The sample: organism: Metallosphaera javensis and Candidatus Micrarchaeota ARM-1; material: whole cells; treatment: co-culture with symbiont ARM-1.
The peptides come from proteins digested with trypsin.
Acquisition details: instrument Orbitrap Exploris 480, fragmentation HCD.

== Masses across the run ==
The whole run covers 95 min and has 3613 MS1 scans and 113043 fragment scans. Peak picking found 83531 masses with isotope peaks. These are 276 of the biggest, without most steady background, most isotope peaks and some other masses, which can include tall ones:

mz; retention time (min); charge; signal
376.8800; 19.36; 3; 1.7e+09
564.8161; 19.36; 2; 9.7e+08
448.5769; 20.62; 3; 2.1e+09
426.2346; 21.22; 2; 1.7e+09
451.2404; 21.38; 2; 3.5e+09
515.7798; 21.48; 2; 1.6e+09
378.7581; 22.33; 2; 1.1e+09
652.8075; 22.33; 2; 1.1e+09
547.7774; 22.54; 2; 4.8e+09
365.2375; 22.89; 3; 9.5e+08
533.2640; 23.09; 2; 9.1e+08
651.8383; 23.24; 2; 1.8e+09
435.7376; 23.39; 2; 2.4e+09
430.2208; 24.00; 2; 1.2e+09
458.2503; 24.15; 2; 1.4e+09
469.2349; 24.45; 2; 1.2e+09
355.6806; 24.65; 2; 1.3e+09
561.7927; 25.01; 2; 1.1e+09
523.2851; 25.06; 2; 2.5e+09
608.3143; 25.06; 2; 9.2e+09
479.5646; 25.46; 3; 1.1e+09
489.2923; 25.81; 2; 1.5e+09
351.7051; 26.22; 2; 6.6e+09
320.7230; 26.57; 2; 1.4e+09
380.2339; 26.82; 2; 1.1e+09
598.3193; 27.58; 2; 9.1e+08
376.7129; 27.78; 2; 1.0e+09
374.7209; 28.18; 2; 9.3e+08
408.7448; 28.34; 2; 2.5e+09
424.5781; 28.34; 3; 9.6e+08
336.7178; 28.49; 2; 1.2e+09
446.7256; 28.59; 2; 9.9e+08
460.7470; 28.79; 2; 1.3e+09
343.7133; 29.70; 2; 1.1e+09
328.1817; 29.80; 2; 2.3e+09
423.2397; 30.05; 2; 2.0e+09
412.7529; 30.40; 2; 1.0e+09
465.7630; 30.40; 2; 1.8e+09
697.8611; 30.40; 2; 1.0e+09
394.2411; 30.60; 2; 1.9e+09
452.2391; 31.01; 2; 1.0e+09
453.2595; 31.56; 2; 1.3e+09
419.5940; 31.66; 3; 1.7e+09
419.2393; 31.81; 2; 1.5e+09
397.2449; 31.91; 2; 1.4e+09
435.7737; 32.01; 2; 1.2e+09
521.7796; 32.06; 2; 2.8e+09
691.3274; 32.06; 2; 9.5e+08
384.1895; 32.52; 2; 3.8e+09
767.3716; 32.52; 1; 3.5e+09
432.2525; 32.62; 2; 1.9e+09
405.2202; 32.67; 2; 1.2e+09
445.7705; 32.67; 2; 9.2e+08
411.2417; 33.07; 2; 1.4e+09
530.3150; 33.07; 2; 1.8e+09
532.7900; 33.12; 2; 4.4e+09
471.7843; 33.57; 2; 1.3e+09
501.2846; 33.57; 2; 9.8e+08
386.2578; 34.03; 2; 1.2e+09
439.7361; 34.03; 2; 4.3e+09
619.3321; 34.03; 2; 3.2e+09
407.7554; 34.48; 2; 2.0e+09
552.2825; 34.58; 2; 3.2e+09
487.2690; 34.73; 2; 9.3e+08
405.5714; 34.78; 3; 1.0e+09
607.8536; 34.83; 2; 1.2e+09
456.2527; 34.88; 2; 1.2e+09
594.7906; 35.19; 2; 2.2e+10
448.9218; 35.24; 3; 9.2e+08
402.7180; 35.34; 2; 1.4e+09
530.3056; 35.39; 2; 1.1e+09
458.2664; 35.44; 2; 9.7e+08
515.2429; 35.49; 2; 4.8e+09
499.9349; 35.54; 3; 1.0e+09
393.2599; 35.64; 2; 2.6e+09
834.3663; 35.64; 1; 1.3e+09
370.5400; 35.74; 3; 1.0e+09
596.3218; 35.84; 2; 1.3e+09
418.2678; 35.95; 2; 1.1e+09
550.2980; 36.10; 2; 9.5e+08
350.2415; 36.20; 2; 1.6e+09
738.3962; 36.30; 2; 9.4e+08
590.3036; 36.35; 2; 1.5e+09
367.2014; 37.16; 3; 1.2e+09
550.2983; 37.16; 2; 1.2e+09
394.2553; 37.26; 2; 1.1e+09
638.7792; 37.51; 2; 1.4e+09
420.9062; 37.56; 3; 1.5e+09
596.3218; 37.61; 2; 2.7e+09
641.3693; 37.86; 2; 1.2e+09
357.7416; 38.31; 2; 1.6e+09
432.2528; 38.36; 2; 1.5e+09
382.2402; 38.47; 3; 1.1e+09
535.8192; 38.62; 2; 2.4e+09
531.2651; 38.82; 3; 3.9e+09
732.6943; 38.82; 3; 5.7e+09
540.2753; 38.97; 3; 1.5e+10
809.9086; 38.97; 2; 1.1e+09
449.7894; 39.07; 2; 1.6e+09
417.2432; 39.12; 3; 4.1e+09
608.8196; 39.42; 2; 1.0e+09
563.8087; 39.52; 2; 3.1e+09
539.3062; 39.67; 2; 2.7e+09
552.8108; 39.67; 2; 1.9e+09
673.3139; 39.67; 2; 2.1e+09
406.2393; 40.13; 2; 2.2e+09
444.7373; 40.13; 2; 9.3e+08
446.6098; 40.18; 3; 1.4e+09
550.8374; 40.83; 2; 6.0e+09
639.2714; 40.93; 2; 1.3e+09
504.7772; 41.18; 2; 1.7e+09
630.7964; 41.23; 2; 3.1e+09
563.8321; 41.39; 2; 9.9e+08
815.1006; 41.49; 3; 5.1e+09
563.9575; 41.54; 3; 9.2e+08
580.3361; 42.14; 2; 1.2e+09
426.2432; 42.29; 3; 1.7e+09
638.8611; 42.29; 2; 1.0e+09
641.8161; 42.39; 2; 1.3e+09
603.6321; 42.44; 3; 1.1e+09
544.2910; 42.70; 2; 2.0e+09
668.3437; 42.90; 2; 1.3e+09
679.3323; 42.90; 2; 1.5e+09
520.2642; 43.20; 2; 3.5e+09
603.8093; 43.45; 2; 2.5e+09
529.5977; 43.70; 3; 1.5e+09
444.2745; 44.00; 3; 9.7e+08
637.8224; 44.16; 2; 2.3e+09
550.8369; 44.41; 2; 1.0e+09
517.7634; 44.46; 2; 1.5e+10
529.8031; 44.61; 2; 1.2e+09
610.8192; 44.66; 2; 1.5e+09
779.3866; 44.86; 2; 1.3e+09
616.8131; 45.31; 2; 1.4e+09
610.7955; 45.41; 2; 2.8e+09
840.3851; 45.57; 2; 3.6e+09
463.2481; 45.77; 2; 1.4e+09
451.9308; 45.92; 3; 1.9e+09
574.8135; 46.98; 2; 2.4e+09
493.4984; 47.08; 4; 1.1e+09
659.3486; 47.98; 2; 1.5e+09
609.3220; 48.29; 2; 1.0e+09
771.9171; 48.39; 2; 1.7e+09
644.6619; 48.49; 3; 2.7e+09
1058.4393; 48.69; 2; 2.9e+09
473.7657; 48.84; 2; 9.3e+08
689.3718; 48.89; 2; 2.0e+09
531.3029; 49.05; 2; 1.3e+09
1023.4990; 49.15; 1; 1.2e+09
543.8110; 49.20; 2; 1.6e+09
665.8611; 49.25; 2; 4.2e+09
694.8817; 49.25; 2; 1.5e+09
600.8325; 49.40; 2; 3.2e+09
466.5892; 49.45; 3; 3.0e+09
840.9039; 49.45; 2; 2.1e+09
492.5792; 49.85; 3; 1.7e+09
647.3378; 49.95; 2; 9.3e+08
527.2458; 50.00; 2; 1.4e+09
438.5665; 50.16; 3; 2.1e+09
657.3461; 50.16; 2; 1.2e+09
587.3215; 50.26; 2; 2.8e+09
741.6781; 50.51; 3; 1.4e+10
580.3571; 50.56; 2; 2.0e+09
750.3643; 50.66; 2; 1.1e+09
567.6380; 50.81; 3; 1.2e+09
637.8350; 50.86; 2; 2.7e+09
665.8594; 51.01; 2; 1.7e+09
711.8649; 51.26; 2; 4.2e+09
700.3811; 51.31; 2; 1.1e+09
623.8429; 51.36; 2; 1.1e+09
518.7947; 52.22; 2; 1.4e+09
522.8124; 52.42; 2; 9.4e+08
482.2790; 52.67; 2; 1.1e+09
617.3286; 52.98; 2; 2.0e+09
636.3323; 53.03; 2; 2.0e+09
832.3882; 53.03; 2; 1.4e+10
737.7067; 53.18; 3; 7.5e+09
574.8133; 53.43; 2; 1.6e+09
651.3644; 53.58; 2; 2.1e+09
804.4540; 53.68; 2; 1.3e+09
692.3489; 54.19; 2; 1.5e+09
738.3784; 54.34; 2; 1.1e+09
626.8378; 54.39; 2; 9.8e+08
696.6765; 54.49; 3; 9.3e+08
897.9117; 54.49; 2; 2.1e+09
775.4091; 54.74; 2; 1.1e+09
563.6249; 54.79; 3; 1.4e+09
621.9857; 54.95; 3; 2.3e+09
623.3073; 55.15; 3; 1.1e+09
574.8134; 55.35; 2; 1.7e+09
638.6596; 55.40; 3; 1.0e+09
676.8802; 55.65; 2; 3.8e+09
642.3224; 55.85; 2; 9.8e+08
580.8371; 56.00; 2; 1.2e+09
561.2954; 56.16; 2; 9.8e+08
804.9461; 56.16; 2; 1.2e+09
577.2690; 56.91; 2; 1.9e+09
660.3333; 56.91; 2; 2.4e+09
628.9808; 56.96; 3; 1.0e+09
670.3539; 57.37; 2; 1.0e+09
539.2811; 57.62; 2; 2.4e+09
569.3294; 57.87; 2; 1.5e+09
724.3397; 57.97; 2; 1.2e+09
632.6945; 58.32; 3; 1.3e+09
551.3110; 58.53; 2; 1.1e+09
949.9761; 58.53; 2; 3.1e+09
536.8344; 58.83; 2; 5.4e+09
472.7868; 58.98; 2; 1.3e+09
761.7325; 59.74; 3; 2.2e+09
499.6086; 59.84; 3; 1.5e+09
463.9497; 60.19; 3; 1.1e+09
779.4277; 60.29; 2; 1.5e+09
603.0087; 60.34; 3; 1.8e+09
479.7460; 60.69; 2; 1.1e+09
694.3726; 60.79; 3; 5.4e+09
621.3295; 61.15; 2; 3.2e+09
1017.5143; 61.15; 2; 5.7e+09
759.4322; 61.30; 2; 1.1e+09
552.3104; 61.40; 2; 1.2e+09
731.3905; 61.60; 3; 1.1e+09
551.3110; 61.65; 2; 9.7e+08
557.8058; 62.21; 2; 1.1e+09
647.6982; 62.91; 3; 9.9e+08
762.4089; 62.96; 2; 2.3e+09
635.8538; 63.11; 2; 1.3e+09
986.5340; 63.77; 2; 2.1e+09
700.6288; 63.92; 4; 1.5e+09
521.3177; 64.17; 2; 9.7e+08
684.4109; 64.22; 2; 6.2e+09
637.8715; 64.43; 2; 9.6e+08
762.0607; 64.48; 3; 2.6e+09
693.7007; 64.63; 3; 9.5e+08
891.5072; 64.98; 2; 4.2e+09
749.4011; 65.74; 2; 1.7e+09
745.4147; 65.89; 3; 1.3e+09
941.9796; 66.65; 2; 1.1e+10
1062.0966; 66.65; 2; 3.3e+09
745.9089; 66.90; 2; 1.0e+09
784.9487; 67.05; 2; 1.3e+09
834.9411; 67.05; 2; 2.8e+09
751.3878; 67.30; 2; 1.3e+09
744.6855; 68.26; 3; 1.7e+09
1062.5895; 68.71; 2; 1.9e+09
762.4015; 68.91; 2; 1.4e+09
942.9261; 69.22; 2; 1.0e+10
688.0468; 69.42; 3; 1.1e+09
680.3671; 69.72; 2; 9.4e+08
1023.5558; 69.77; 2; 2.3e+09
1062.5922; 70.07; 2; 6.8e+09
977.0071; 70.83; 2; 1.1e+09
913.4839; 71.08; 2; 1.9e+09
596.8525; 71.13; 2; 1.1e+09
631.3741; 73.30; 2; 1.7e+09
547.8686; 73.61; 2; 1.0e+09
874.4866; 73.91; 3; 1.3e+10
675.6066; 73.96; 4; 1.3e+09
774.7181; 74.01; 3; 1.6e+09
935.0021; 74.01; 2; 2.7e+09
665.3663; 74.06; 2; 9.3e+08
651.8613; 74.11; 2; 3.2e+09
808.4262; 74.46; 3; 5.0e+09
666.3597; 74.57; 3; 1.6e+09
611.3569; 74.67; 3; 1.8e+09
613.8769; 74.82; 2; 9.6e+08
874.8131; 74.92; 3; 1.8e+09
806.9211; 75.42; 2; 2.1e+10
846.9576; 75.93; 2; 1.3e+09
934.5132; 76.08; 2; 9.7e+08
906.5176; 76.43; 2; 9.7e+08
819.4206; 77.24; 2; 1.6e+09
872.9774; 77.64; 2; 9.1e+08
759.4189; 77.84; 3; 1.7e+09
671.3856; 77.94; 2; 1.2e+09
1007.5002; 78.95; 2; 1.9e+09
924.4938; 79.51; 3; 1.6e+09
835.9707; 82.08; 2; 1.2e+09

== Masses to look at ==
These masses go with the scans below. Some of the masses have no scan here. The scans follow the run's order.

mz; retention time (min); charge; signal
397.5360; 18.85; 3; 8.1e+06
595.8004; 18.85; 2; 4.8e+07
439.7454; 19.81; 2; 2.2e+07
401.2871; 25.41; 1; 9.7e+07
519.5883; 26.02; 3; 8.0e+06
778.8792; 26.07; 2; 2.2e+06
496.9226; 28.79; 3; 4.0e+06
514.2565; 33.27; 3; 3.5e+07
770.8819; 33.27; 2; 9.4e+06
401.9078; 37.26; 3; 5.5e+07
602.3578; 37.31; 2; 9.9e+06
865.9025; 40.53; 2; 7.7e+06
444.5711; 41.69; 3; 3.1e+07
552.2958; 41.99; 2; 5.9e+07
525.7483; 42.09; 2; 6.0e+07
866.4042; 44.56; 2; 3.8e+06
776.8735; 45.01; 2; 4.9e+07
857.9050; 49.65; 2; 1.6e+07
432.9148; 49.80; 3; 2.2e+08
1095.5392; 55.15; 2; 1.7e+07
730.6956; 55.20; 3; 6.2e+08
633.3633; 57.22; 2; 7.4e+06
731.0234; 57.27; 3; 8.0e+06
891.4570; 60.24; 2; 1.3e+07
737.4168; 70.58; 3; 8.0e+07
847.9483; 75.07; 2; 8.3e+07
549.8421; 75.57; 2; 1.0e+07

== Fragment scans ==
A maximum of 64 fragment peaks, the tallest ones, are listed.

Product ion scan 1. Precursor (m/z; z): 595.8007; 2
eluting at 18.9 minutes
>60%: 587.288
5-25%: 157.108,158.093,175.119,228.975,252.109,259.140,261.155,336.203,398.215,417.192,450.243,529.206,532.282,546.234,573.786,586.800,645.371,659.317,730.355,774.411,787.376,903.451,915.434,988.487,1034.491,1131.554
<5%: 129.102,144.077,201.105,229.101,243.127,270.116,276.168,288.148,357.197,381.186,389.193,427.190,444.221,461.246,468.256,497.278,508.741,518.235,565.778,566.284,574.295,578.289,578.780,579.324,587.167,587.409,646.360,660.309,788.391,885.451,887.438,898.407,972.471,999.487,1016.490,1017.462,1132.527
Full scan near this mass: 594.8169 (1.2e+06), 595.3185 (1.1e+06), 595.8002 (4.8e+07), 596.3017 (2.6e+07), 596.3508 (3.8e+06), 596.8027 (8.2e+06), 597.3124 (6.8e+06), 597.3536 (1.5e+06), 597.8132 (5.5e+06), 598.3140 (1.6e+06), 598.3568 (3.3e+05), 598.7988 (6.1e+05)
Peak assignments: 175.119 y1 +R; 276.168 y2 +T; 461.246 y4 +GQ; 532.282 y5 +A; 645.371 y6 +I; 774.411 y7 +E; 903.451 y8 +E; 1034.491 y9 +M; 288.148 b2 +RM; 417.192 b3 +E; 546.234 b4 +E; 659.317 b5 +I; 730.355 b6 +A; 787.376 b7 +G; 915.434 b8 +Q; 1016.490 b9 +T; 508.741 b9++; 157.108 y1-H2O; 158.093 y1-NH3; 259.140 y2-NH3; 444.221 y4-NH3; 1017.462 y9-NH3; 529.206 b4-NH3; 898.407 b8-NH3; 389.193 a3; 518.235 a4; 887.438 a8; 988.487 a9; 586.800 precursor-H2O++; 587.288 precursor-NH3++
What it could be:
* RMEEIAGQTR	firm

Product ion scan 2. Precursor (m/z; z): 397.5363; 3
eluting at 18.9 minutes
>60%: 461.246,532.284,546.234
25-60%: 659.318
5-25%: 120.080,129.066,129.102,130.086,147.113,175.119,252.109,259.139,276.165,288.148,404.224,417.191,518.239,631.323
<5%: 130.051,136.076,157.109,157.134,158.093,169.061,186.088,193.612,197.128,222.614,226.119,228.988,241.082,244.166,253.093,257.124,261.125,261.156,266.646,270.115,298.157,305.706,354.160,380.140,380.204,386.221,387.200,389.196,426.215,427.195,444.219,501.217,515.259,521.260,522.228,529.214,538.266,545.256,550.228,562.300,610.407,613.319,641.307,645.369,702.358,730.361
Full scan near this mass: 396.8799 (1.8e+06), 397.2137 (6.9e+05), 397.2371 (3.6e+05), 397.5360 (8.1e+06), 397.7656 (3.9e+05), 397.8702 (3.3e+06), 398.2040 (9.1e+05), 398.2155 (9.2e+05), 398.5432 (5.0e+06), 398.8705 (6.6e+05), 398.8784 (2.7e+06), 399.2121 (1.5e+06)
Same neutral mass as scan 1, at another charge and at about the same time. Recurring here: that scan's b4, b5, b6, y1, y2, y4, y5 and y6.
Peak assignments: 175.119 y1 +R; 276.165 y2 +T; 404.224 y3 +Q; 461.246 y4 +G; 532.284 y5 +A; 266.646 y5++; 645.369 y6 +I; 288.148 b2 +RM; 417.191 b3 +E; 546.234 b4 +E; 659.318 b5 +I; 730.361 b6 +A; 157.109 y1-H2O; 158.093 y1-NH3; 259.139 y2-NH3; 387.200 y3-NH3; 193.612 y3-H2O++; 444.219 y4-NH3; 222.614 y4-NH3++; 515.259 y5-NH3; 641.307 b5-H2O; 389.196 a3; 518.239 a4; 631.323 a5; 702.358 a6; 129.066 int(AG); 186.088 int(GQ); 257.124 int(AGQ)
What it could be:
* RMEEIAGQTR	firm

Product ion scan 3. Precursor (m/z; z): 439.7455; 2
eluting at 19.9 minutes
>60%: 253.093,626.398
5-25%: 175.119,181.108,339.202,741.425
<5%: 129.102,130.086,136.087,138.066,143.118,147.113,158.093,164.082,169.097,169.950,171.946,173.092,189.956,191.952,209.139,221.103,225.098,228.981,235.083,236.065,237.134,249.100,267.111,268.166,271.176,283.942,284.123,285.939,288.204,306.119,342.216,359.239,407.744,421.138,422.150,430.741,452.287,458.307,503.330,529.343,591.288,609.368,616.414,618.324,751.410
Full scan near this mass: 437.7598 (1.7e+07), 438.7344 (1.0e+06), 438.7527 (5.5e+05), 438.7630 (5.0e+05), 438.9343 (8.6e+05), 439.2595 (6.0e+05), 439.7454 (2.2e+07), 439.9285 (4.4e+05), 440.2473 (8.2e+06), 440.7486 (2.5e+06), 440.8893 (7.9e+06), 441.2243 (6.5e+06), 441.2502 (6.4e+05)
Peak assignments: 175.119 y1 +R; 288.204 y2 +I; 359.239 y3 +A; 458.307 y4 +V; 529.343 y5 +A; 626.398 y6 +P; 741.425 y7 +D; 253.093 b2 +HD; 591.288 b6; 158.093 y1-NH3; 271.176 y2-NH3; 342.216 y3-NH3; 609.368 y6-NH3; 235.083 b2-H2O; 225.098 a2; 430.741 precursor-H2O++; 169.097 int(PA); 268.166 int(PAV); 284.123 int(DPA); 339.202 int(PAVA); 452.287 int(PAVAI)
What it could be:
* HDPAVAIR	firm

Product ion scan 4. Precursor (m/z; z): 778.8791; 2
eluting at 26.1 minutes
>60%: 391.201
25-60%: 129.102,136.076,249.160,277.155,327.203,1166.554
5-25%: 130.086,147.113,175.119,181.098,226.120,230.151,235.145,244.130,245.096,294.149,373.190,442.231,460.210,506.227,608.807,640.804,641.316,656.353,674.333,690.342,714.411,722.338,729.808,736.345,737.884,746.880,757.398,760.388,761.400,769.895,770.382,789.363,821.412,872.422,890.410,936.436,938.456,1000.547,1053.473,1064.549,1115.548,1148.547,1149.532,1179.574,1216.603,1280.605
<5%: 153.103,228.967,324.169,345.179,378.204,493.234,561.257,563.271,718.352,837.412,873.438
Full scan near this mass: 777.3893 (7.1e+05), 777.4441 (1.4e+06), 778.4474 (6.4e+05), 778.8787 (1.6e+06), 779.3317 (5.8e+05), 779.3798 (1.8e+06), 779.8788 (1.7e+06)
Peak assignments: 147.113 y1 +K; 294.149 y2 +M(ox); 391.201 y3 +P; 506.227 y4 +D; 821.412 y7 +TTL; 936.436 y8 +D; 1064.549 y9 +K; 1179.574 y10 +D; 1280.605 y11 +T; 640.804 y11++; 722.338 y12++ +Y; 277.155 b2 +IY; 378.204 b3 +T; 493.234 b4 +D; 736.345 b6 +KD; 837.412 b7 +T; 938.456 b8 +T; 1166.554 b10 +LD; 129.102 y1-H2O; 130.086 y1-NH3; 230.151 y2-CH4SO; 327.203 y3-CH4SO; 373.190 y3-H2O; 442.231 y4-CH4SO; 460.210 y8-NH3++; 1216.603 y11-CH4SO; 608.807 y11-CH4SO++; 690.342 y12-CH4SO++; 718.352 b6-H2O; 1148.547 b10-H2O; 1149.532 b10-NH3; 249.160 a2; 746.880 precursor-CH4SO++; 244.130 int(DK); 245.096 int(PM(ox)); 345.179 int(TDK); 136.076 immonium Y
What it could be:
* IYTDKDTTLDPM(ox)K	firm

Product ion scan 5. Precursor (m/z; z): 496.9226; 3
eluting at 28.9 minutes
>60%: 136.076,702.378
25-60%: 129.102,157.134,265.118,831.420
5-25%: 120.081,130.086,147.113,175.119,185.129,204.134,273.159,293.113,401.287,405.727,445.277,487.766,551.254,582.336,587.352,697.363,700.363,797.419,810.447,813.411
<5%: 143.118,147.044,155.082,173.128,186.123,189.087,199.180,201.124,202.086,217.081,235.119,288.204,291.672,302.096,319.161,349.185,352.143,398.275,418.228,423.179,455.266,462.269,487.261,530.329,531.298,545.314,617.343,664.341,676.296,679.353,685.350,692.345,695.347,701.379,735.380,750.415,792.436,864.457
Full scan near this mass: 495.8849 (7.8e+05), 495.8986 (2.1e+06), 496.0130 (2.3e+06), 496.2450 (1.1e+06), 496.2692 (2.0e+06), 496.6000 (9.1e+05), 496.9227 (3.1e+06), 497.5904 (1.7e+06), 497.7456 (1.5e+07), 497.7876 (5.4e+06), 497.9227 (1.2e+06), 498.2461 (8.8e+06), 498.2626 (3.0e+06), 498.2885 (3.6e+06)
Peak assignments: 175.119 y1 +R; 288.204 y2 +L; 700.363 y6; 797.419 y7 +P; 186.123 b2 +KG; 398.275 b4 +VI; 545.314 b5 +M(ox); 273.159 b5++; 692.345 b6 +M(ox)
What it could be:
* KGVIM(ox)M(ox)PPEDALR	good

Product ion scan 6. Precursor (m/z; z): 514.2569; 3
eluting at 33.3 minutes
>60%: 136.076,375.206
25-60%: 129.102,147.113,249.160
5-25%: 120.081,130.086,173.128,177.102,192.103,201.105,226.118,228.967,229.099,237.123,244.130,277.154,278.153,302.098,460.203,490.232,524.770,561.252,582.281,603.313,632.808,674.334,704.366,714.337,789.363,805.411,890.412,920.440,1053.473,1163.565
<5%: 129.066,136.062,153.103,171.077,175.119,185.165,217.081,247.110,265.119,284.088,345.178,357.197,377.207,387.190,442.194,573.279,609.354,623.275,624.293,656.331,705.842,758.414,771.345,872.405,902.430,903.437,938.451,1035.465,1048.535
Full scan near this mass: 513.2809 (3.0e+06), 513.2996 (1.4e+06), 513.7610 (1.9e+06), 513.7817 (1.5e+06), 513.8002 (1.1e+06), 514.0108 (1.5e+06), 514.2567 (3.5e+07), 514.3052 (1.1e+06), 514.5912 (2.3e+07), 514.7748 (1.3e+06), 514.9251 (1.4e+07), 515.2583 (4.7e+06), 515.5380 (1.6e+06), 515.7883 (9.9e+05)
Relative to scan 4, the neutral mass is about 15.99 Da lighter. Recurring here: scan 4's b2, b8 and y1. Shifted by that mass: scan 4's y2 to 278.153, y3 to 375.206, y4 to 490.232, y7 to 805.411, y8 to 920.440.
Peak assignments: 147.113 y1 +K; 278.153 y2 +M; 375.206 y3 +P; 490.232 y4 +D; 603.313 y5 +L; 704.366 y6 +T; 805.411 y7 +T; 920.440 y8 +D; 1048.535 y9 +K; 524.770 y9++; 1163.565 y10 +D; 582.281 y10++; 632.808 y11++ +T; 714.337 y12++ +Y; 277.154 b2 +IY; 938.451 b8; 129.102 y1-H2O; 130.086 y1-NH3; 357.197 y3-H2O; 902.430 y8-H2O; 573.279 y10-H2O++; 624.293 y11-NH3++; 249.160 a2; 201.105 int(PM-CO); 217.081 int(TD); 229.099 int(PM); 237.123 int(YT-CO); 244.130 int(DK); 247.110 int(YT-H2O); 265.119 int(YT); 345.178 int(TDK); 460.203 int(TDKD); 136.076 immonium Y; 903.437 y8-H2O M+1
What it could be:
* IYTDKDTTLDPMK	firm

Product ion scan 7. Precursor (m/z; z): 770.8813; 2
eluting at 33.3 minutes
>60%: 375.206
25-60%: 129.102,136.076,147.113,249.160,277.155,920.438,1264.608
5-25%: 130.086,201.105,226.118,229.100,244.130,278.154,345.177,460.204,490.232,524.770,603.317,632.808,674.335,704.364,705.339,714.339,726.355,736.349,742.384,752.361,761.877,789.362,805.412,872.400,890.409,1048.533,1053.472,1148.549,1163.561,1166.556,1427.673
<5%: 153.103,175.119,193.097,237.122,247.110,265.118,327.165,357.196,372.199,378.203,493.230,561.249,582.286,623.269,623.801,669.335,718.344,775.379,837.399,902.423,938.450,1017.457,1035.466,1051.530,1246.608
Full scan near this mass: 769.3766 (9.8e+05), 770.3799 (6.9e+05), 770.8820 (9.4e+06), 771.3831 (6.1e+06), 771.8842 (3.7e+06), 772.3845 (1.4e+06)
The same neutral mass as scan 6, in a different charge state and at about the same time. Recurring here: scan 6's y7, y8, y9, y9++, y10, y10++, y11++ and y12++.
Peak assignments: 147.113 y1 +K; 278.154 y2 +M; 375.206 y3 +P; 490.232 y4 +D; 603.317 y5 +L; 704.364 y6 +T; 805.412 y7 +T; 920.438 y8 +D; 1048.533 y9 +K; 524.770 y9++; 1163.561 y10 +D; 582.286 y10++; 1264.608 y11 +T; 632.808 y11++; 1427.673 y12 +Y; 714.339 y12++; 277.155 b2 +IY; 378.203 b3 +T; 493.230 b4 +D; 736.349 b6 +KD; 837.399 b7 +T; 938.450 b8 +T; 1051.530 b9 +L; 1166.556 b10 +D; 129.102 y1-H2O; 130.086 y1-NH3; 357.196 y3-H2O; 902.423 y8-H2O; 705.339 y12-H2O++; 718.344 b6-H2O; 1148.549 b10-H2O; 623.801 b11-NH3++; 249.160 a2; 761.877 precursor-H2O++; 201.105 int(PM-CO); 229.100 int(PM); 237.122 int(YT-CO); 244.130 int(DK); 265.118 int(YT); 327.165 int(TDK-H2O); 345.177 int(TDK); 460.204 int(TDKD); 136.076 immonium Y
What it could be:
* IYTDKDTTLDPMK	firm

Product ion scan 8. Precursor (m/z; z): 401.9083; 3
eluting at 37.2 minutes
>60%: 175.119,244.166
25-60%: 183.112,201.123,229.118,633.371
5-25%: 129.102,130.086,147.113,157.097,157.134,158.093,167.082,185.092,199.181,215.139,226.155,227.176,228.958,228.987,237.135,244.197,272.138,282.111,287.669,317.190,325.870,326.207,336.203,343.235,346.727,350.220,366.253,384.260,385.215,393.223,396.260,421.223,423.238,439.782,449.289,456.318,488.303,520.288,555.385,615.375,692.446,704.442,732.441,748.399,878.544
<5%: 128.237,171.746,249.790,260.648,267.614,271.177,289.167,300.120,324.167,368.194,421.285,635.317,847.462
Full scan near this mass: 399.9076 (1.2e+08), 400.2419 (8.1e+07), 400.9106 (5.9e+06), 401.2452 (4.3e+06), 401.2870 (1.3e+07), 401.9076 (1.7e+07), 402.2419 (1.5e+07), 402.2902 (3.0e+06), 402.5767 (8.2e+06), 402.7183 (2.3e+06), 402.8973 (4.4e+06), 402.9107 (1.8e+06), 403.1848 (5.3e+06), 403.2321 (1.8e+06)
Peak assignments: 147.113 y1 +K; 244.166 y2 +P; 343.235 y3 +V; 456.318 y4 +L; 555.385 y5 +V; 692.446 y6 +H; 346.727 y6++; 396.260 y7++ +V; 878.544 y8 +S; 439.782 y8++; 488.303 y9++ +P; 325.870 y9+++; 229.118 b2 +ID; 748.399 b7; 129.102 y1-H2O; 130.086 y1-NH3; 226.155 y2-H2O; 326.207 y3-NH3; 201.123 a2; 282.111 int(DPS-H2O); 300.120 int(DPS); 324.167 int(SVH); 336.203 int(VHV); 350.220 int(HVL); 421.223 int(PSVH); 423.238 int(SVHV); 449.289 int(VHVL); 520.288 int(PSVHV); 633.371 int(PSVHVL)
What it could be:
* IDPSVHVLVPK	firm

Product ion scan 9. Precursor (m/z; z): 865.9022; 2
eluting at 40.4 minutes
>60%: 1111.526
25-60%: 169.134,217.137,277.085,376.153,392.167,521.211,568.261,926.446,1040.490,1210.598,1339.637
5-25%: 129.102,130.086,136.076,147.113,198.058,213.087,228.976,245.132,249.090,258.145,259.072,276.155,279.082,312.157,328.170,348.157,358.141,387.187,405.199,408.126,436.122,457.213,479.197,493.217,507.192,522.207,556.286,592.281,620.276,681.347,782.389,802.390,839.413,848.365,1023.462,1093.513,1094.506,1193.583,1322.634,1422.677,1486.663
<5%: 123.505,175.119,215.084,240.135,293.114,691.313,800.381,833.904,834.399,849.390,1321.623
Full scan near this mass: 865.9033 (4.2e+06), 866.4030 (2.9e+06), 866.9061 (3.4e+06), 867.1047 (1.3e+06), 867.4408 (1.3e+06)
Peak assignments: 147.113 y1 +K; 276.155 y2 +E; 405.199 y3 +E; 568.261 y4 +Y; 681.347 y5 +L; 782.389 y6 +T; 839.413 y7 +G; 926.446 y8 +S; 1040.490 y9 +N; 1111.526 y10 +A; 1210.598 y11 +V; 1339.637 y12 +E; 1486.663 y13 +M(ox); 245.132 b2 +LM; 392.167 b3 +M(ox); 521.211 b4 +E; 620.276 b5 +V; 691.313 b6 +A; 129.102 y1-H2O; 130.086 y1-NH3; 258.145 y2-H2O; 387.187 y3-H2O; 1023.462 y9-NH3; 1093.513 y10-H2O; 1094.506 y10-NH3; 1321.623 y12-H2O; 1422.677 y13-CH4SO; 328.170 b3-CH4SO; 457.213 b4-CH4SO; 217.137 a2; 493.217 a4; 592.281 a5; 833.904 precursor-CH4SO++; 249.090 int(M(ox)E-CO); 259.072 int(M(ox)E-H2O); 277.085 int(M(ox)E); 279.082 int(MM(ox)); 293.114 int(YE); 358.141 int(M(ox)EV-H2O); 376.153 int(M(ox)EV); 408.126 int(MM(ox)E); 507.192 int(MM(ox)EV); 136.076 immonium Y; 834.399 precursor-CH4SO++ M+1; 1322.634 y12-H2O M+1
What it could be:
* LMM(ox)EVANSGTLYEEK	firm

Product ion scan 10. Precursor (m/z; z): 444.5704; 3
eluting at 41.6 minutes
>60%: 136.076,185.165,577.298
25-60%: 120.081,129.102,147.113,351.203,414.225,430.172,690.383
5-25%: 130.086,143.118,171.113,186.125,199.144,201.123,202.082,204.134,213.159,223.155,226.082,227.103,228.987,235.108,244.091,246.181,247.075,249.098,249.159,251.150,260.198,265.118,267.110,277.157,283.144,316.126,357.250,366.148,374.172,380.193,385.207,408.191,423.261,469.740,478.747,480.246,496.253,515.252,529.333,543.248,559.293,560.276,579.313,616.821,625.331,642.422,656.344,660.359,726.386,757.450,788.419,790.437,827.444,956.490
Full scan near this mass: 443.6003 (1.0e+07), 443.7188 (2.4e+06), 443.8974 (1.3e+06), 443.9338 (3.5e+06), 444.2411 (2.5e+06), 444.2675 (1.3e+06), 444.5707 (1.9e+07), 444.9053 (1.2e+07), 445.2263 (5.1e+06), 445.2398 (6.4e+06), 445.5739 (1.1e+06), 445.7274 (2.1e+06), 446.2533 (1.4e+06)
Peak assignments: 147.113 y1 +K; 204.134 y2 +G; 351.203 y3 +F; 480.246 y4 +E; 577.298 y5 +P; 690.383 y6 +L; 827.444 y7 +H; 414.225 y7++; 956.490 y8 +E; 478.747 y8++; 560.276 y9++ +Y; 616.821 y10++ +I; 213.159 b2 +VI; 129.102 y1-H2O; 130.086 y1-NH3; 186.125 y2-H2O; 559.293 y5-H2O; 469.740 y8-H2O++; 185.165 a2; 223.155 int(HL-CO); 227.103 int(PE); 249.098 int(EH-H2O); 249.159 int(IY-CO); 251.150 int(HL); 267.110 int(EH); 277.157 int(IY); 374.172 int(PEF); 380.193 int(EHL); 430.172 int(YEH); 120.081 immonium F; 136.076 immonium Y
What it could be:
* VIYEHLPEFGK	firm

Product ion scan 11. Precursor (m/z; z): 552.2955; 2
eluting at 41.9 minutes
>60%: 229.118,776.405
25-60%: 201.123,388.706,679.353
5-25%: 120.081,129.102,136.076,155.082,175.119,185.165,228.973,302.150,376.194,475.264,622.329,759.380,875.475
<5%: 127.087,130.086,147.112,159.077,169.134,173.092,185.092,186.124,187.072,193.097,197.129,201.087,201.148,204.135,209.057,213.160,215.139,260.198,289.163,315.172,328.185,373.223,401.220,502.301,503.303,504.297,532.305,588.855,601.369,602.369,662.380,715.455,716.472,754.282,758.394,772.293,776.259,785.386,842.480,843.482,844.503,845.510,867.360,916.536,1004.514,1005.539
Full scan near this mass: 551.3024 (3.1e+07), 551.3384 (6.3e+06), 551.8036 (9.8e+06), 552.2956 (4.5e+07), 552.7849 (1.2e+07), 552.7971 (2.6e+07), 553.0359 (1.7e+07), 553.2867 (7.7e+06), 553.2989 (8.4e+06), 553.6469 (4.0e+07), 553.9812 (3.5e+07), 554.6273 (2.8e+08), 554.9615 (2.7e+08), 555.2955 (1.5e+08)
Peak assignments: 175.119 y1 +R; 289.163 y2 +N; 376.194 y3 +S; 475.264 y4 +V; 622.329 y5 +F; 679.353 y6 +G; 776.405 y7 +P; 388.706 y7++; 875.475 y8 +V; 1004.514 y9 +E; 229.118 b2 +VE; 328.185 b3 +V; 758.394 y7-H2O; 759.380 y7-NH3; 201.123 a2; 127.087 int(PG-CO); 155.082 int(PG); 169.134 int(VP-CO); 197.129 int(VP); 302.150 int(PGF); 401.220 int(VPGF); 120.081 immonium F
What it could be:
* VEVPGFVSNR	firm

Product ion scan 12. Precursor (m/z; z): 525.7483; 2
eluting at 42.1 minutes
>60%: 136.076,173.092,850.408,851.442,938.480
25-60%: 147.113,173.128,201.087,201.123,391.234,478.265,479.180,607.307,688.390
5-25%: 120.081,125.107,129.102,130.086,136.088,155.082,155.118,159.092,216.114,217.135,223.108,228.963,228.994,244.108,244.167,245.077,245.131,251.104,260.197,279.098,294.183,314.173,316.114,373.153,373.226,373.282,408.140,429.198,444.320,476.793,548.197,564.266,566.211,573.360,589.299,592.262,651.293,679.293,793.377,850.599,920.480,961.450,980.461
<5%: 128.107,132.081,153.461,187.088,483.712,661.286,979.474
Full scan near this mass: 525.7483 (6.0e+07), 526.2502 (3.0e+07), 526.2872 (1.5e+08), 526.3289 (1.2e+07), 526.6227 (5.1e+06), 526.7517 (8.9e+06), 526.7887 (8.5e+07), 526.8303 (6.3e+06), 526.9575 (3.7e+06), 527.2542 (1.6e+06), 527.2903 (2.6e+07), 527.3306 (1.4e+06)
Peak assignments: 147.113 y1 +K; 294.183 y2 +F; 391.234 y3 +P; 478.265 y4 +S; 607.307 y5 +E; 793.377 y6 +W; 850.408 y7 +G; 201.087 b2 +AE; 129.102 y1-H2O; 130.086 y1-NH3; 373.226 y3-H2O; 589.299 y5-H2O; 961.450 y8-H2O; 173.092 a2; 373.153 int(EGW); 120.081 immonium F; 159.092 immonium W
What it could be:
* AEGWESPFK	firm

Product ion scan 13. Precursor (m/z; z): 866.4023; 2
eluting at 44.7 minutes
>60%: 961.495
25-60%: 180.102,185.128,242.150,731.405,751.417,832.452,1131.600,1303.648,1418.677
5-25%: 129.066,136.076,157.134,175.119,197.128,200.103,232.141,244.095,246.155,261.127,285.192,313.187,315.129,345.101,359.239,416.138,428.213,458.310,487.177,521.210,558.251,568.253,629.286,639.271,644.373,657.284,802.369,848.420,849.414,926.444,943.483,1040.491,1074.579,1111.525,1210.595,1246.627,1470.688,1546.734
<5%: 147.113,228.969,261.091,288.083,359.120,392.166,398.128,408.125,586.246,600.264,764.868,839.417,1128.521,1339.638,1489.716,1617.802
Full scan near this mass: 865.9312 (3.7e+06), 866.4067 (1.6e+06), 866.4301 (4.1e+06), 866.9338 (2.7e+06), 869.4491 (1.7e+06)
Peak assignments: 147.113 y1 +K; 568.253 y4 +YEE; 839.417 y7 +GTL; 926.444 y8 +S; 1040.491 y9 +N; 1111.525 y10 +A; 1210.595 y11 +V; 1339.638 y12 +E; 1470.688 y13 +M; 261.127 b2 +LM(ox); 392.166 b3 +M; 521.210 b4 +E; 197.128 b2-CH4SO; 136.076 immonium Y
What it could be:
* LM(ox)MEVANSGTLYEEK as its M+1 isotope	good

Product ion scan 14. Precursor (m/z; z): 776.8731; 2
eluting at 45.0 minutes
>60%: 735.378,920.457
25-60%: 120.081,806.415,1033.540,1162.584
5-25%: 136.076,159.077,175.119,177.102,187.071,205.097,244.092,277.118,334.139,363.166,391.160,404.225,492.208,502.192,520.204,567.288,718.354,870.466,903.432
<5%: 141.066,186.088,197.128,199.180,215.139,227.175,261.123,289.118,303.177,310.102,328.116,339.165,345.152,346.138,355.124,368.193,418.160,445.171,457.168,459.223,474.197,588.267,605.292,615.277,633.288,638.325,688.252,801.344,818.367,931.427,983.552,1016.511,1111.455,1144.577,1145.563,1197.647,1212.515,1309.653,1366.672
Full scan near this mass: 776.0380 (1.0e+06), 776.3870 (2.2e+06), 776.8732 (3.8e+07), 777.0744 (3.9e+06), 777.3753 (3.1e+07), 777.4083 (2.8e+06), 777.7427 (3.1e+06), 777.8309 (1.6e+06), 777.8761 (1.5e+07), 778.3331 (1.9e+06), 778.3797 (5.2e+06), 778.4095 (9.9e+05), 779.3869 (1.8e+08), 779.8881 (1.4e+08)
Peak assignments: 175.119 y1 +R; 303.177 y2 +Q; 404.225 y3 +T; 567.288 y4 +Y; 638.325 y5 +A; 735.378 y6 +P; 806.415 y7 +A; 920.457 y8 +N; 1033.540 y9 +I; 1162.584 y10 +E; 1309.653 y11 +F; 1366.672 y12 +G; 187.071 b2 +GE; 244.092 b3 +G; 391.160 b4 +F; 520.204 b5 +E; 633.288 b6 +I; 818.367 b8 +NA; 718.354 y6-NH3; 903.432 y8-NH3; 1016.511 y9-NH3; 1144.577 y10-H2O; 1145.563 y10-NH3; 502.192 b5-H2O; 615.277 b6-H2O; 801.344 b8-NH3; 159.077 a2; 363.166 a4; 492.208 a5; 605.292 a6; 177.102 int(GF-CO); 186.088 int(NA); 205.097 int(GF); 277.118 int(FE); 334.139 int(EGF); 120.081 immonium F; 136.076 immonium Y
What it could be:
* GEGFEINAPAYTQR	firm

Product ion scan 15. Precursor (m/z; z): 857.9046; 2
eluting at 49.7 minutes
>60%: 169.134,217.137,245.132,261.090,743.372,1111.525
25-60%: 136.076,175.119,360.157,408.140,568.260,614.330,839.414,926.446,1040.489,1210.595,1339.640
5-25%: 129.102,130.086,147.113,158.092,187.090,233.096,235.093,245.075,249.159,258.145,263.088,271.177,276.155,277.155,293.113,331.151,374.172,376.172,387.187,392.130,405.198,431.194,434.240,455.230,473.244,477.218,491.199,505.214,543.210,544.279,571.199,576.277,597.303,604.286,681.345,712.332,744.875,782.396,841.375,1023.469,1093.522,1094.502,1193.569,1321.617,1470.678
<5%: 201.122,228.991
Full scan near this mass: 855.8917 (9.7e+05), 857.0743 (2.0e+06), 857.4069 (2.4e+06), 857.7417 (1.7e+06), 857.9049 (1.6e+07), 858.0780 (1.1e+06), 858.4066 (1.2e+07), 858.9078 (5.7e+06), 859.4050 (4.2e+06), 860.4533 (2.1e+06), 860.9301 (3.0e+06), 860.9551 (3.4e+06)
Compared with scan 9, this peptide measures about 16.00 Da lighter. Recurring here: that scan's y5, y6, y7, y8, y9, y10, y11 and y12. Moved by the same mass: that scan's b3 to 376.172, b4 to 505.214, b5 to 604.286, y13 to 1470.678.
Peak assignments: 147.113 y1 +K; 276.155 y2 +E; 405.198 y3 +E; 568.260 y4 +Y; 681.345 y5 +L; 782.396 y6 +T; 839.414 y7 +G; 926.446 y8 +S; 1040.489 y9 +N; 1111.525 y10 +A; 1210.595 y11 +V; 1339.640 y12 +E; 1470.678 y13 +M; 245.132 b2 +LM; 376.172 b3 +M; 505.214 b4 +E; 604.286 b5 +V; 129.102 y1-H2O; 130.086 y1-NH3; 258.145 y2-H2O; 387.187 y3-H2O; 1023.469 y9-NH3; 1093.522 y10-H2O; 1094.502 y10-NH3; 1193.569 y11-NH3; 1321.617 y12-H2O; 217.137 a2; 477.218 a4; 233.096 int(ME-CO); 235.093 int(MM-CO); 249.159 int(LY-CO); 261.090 int(ME); 263.088 int(MM); 277.155 int(LY); 293.113 int(YE); 360.157 int(MEV); 392.130 int(MME); 431.194 int(MEVA); 491.199 int(MMEV); 136.076 immonium Y
What it could be:
* LMMEVANSGTLYEEK	firm

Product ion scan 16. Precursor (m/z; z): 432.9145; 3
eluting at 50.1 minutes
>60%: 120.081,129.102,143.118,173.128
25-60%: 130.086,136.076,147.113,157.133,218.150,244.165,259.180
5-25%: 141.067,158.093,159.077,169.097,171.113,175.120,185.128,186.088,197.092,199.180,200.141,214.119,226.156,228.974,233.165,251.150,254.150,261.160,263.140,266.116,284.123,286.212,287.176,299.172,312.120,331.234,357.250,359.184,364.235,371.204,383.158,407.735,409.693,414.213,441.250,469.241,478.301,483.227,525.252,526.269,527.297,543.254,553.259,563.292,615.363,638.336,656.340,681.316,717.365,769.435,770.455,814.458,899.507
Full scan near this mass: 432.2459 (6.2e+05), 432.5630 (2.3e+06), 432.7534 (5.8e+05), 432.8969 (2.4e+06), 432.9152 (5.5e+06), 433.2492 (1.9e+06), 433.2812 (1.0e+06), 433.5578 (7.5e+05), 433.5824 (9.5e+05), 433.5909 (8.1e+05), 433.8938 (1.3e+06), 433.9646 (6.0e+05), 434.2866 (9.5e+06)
Peak assignments: none
What it could be: unknown

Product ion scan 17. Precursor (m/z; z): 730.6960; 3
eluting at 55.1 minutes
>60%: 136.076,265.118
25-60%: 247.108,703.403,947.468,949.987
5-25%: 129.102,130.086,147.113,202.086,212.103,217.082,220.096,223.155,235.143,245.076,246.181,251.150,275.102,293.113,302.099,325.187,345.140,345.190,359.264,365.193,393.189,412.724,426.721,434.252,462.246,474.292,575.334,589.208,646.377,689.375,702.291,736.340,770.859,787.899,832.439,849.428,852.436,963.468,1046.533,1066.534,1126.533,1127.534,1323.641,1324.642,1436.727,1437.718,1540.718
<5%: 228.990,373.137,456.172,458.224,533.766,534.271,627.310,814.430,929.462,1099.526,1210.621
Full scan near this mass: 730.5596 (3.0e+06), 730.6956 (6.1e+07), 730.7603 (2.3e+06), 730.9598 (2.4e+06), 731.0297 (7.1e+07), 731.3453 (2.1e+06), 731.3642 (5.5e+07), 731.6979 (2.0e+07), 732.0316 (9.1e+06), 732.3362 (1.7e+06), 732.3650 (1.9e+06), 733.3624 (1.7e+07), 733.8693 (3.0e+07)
Peak assignments: 147.113 y1 +K; 246.181 y2 +V; 359.264 y3 +I; 474.292 y4 +D; 575.334 y5 +T; 646.377 y6 +A; 703.403 y7 +G; 832.439 y8 +E; 947.468 y9 +D; 1046.533 y10 +V; 1323.641 y12 +NY; 1436.727 y13 +I; 293.113 b2 +EY; 129.102 y1-H2O; 130.086 y1-NH3; 814.430 y8-H2O; 929.462 y9-H2O; 275.102 b2-H2O; 736.340 b6-H2O; 849.428 b7-H2O; 963.468 b8-H2O; 1126.533 b9-H2O; 265.118 a2; 212.103 int(PN); 217.082 int(TD); 223.155 int(IH-CO); 245.076 int(DE); 251.150 int(IH); 302.099 int(DEG); 325.187 int(PNI); 345.140 int(GATD); 365.193 int(NIH); 373.137 int(DEGA); 462.246 int(PNIH); 689.375 int(PNIHIN); 136.076 immonium Y; 1127.534 b9-H2O M+1; 1324.642 y12 M+1; 1437.718 y13 M+1
What it could be:
* EYPNIHINYVDEGATDIVK	firm

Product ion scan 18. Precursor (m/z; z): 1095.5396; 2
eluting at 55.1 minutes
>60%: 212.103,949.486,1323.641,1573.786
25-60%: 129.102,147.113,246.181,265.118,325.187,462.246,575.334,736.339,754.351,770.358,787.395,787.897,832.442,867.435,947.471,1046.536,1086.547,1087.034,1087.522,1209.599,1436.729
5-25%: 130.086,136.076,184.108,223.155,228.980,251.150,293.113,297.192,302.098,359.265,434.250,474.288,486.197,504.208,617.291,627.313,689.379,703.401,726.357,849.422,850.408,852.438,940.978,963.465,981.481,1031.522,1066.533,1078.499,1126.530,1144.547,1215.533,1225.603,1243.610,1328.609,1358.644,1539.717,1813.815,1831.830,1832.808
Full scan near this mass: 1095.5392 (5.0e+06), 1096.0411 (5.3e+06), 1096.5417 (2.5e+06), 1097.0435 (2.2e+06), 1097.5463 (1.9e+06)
The same neutral mass as scan 17, in a different charge state and at about the same time. Recurring here: that scan's y4, y5, y7, y8, y9, y10, y12 and y13.
Peak assignments: 147.113 y1 +K; 246.181 y2 +V; 359.265 y3 +I; 474.288 y4 +D; 575.334 y5 +T; 703.401 y7 +GA; 832.442 y8 +E; 947.471 y9 +D; 1046.536 y10 +V; 1209.599 y11 +Y; 1323.641 y12 +N; 1436.729 y13 +I; 1573.786 y14 +H; 787.395 y14++; 949.486 y17++ +PNI; 293.113 b2 +EY; 504.208 b4 +PN; 617.291 b5 +I; 754.351 b6 +H; 867.435 b7 +I; 981.481 b8 +N; 1144.547 b9 +Y; 1243.610 b10 +V; 1358.644 b11 +D; 129.102 y1-H2O; 130.086 y1-NH3; 940.978 y17-NH3++; 486.197 b4-H2O; 736.339 b6-H2O; 849.422 b7-H2O; 850.408 b7-NH3; 963.465 b8-H2O; 1126.530 b9-H2O; 1225.603 b10-H2O; 1813.815 b16-H2O; 265.118 a2; 726.357 a6; 1087.034 precursor-NH3++; 184.108 int(PN-CO); 212.103 int(PN); 223.155 int(IH-CO); 251.150 int(IH); 302.098 int(DEG); 325.187 int(PNI); 462.246 int(PNIH); 136.076 immonium Y; 787.897 y14++ M+1
What it could be:
* EYPNIHINYVDEGATDIVK	firm

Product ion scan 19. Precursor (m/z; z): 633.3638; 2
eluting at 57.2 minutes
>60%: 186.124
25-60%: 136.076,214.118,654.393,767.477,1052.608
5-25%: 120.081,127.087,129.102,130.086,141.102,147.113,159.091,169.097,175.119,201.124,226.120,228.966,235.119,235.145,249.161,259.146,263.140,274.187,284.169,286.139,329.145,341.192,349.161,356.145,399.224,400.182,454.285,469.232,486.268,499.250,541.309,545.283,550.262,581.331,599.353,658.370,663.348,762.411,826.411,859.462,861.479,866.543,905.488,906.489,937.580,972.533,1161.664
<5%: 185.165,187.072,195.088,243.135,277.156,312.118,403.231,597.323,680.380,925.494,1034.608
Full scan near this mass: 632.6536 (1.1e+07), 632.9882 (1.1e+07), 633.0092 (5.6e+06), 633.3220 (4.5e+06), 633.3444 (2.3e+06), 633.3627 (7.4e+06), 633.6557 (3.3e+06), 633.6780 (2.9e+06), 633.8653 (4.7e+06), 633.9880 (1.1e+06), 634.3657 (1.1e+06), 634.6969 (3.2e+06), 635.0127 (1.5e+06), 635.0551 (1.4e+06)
Peak assignments: 147.113 y1 +K; 284.169 y2 +H; 341.192 y3 +G; 541.309 y5 +SI; 654.393 y6 +I; 767.477 y7 +I; 866.543 y8 +V; 937.580 y9 +A; 1052.608 y10 +D; 214.118 b2 +NV; 329.145 b3 +D; 400.182 b4 +A; 499.250 b5 +V; 129.102 y1-H2O; 130.086 y1-NH3; 312.118 b3-NH3; 186.124 a2; 187.072 int(DA); 195.088 int(GH); 201.124 int(IS); 286.139 int(VDA); 399.224 int(DAVI)
What it could be:
* NVDAVIISIGHK	firm

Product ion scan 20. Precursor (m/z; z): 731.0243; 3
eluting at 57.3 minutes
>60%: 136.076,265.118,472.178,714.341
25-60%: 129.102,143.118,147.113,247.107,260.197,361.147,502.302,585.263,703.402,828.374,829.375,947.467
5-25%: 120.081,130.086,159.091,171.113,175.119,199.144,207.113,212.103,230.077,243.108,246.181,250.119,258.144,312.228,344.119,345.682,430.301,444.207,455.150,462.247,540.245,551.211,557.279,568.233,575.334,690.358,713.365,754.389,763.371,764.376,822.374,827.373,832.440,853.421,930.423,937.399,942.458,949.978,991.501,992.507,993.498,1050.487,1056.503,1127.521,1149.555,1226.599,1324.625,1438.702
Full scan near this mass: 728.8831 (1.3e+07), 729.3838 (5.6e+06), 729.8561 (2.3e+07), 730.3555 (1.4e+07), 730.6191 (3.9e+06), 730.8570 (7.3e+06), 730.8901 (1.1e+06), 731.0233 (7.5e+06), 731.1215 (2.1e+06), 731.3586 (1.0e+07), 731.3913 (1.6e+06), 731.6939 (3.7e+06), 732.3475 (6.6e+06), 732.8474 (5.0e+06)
Compared with scan 17, this peptide measures about 0.98 Da heavier. Recurring here: scan 17's y1, y2, y5, y7, y8 and y9. Moved by the same mass: scan 17's y12 to 1324.625.
Peak assignments: 147.113 y1 +K; 246.181 y2 +V; 575.334 y5 +TDI; 703.402 y7 +GA; 832.440 y8 +E; 947.467 y9 +D; 1324.625 y12 +N(deam)YV; 949.978 y17++; 129.102 y1-H2O; 130.086 y1-NH3; 1127.521 b9-H2O; 265.118 a2; 462.247 int(PNIH); 690.358 int(PNIHIN(deam)); 136.076 immonium Y
What it could be:
* EYPNIHIN(deam)YVDEGATDIVK	fair
* EYPN(deam)IHINYVDEGATDIVK	speculative
Too few site-determining ions to place the modification firmly.

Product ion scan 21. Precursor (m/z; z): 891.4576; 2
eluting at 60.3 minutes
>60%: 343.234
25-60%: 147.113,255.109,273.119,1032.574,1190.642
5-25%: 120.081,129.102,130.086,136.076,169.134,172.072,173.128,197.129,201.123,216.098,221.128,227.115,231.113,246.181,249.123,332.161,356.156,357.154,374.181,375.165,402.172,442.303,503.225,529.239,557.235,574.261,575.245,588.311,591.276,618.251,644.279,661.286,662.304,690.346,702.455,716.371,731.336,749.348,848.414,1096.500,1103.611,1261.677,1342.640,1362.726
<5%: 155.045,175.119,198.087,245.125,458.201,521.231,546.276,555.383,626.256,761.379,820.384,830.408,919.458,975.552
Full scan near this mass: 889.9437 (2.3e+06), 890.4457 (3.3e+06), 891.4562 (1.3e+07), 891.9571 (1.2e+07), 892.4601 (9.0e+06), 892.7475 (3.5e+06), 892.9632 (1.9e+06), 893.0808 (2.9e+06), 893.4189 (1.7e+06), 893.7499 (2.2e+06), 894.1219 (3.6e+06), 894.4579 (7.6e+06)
Peak assignments: 147.113 y1 +K; 246.181 y2 +V; 343.234 y3 +P; 442.303 y4 +V; 555.383 y5 +L; 702.455 y6 +F; 975.552 y9 +SAD; 1032.574 y10 +G; 1103.611 y11 +A; 1190.642 y12 +S; 1261.677 y13 +A; 1362.726 y14 +T; 172.072 b2 +GN; 273.119 b3 +T; 521.231 b5 +FT; 129.102 y1-H2O; 130.086 y1-NH3; 155.045 b2-NH3; 255.109 b3-H2O; 503.225 b5-H2O; 574.261 b6-H2O; 575.245 b6-NH3; 245.125 a3; 169.134 int(VP-CO); 197.129 int(VP); 198.087 int(NT-H2O); 216.098 int(NT); 221.128 int(TF-CO); 231.113 int(TF-H2O); 249.123 int(TF); 120.081 immonium F
What it could be:
* GNTFTASAGSADFLVPVK	firm

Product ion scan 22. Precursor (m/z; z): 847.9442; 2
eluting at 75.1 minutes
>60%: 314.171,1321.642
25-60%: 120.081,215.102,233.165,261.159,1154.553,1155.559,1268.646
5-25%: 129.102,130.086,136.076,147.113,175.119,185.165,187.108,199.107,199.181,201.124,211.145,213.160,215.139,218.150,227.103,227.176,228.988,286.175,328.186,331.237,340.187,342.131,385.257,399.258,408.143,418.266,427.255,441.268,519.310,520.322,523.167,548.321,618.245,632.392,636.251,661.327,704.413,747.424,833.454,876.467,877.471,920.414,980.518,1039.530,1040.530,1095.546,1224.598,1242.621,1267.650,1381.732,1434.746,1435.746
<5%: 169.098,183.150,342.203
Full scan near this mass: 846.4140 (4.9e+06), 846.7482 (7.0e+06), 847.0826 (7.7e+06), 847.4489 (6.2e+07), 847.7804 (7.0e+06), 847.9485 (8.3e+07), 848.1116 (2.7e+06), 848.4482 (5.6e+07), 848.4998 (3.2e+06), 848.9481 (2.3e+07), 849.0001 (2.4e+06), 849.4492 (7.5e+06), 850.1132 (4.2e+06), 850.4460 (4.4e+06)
Peak assignments: 175.119 y1 +R; 385.257 y3 +PL; 548.321 y4 +Y; 704.413 y6 +GV; 833.454 y7 +E; 980.518 y8 +F; 1095.546 y9 +D; 1224.598 y10 +E; 1321.642 y11 +P; 661.327 y11++; 1434.746 y12 +L; 261.159 b2 +LF; 233.165 a2; 340.187 int(LPE); 342.131 int(PED); 618.245 int(PEDFE); 120.081 immonium F; 136.076 immonium Y; 1435.746 y12 M+1
What it could be:
* LFLPEDFEGVYPLR	firm

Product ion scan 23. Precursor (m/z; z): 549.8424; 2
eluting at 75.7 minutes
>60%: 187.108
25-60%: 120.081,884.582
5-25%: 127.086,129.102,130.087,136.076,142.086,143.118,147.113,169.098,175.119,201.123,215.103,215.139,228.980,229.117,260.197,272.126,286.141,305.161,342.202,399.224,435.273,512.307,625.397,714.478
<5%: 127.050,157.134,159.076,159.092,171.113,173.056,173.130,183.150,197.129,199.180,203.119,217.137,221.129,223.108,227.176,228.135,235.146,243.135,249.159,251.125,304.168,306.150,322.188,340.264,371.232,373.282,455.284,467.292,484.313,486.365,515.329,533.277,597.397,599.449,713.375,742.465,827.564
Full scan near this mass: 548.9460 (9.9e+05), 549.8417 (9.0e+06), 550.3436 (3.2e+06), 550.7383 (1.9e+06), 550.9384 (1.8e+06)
Peak assignments: 147.113 y1 +K; 260.197 y2 +L; 373.282 y3 +L; 486.365 y4 +L; 599.449 y5 +L; 714.478 y6 +D; 827.564 y7 +I; 884.582 y8 +G; 215.103 b2 +DV; 272.126 b3 +G; 129.102 y1-H2O; 130.087 y1-NH3; 187.108 a2; 143.118 int(GI-CO); 171.113 int(GI); 199.180 int(LL-CO); 201.123 int(ID-CO); 227.176 int(LL); 229.117 int(ID); 286.141 int(GID); 342.202 int(IDL); 399.224 int(GIDL); 455.284 int(IDLL)
What it could be:
* DVGIDLLLLK	firm

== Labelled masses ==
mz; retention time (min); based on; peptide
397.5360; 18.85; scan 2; RMEEIAGQTR
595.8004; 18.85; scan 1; RMEEIAGQTR
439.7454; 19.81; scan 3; HDPAVAIR
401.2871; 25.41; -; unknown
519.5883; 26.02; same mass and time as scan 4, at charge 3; IYTDKDTTLDPM(ox)K
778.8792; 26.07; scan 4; IYTDKDTTLDPM(ox)K
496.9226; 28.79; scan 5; KGVIM(ox)M(ox)PPEDALR
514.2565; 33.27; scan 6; IYTDKDTTLDPMK
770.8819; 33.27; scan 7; IYTDKDTTLDPMK
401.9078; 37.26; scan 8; IDPSVHVLVPK
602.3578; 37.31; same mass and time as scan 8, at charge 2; IDPSVHVLVPK
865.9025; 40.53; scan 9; LMM(ox)EVANSGTLYEEK
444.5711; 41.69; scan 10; VIYEHLPEFGK
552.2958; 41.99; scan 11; VEVPGFVSNR
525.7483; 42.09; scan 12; AEGWESPFK
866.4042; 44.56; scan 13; LM(ox)MEVANSGTLYEEK as its M+1 isotope
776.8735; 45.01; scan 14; GEGFEINAPAYTQR
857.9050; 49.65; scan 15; LMMEVANSGTLYEEK
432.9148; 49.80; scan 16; unknown
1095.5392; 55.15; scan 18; EYPNIHINYVDEGATDIVK
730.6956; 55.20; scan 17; EYPNIHINYVDEGATDIVK
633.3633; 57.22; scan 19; NVDAVIISIGHK
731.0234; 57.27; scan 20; EYPNIHIN(deam)YVDEGATDIVK (site uncertain)
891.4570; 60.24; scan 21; GNTFTASAGSADFLVPVK
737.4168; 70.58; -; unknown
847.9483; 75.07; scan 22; LFLPEDFEGVYPLR
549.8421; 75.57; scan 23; DVGIDLLLLK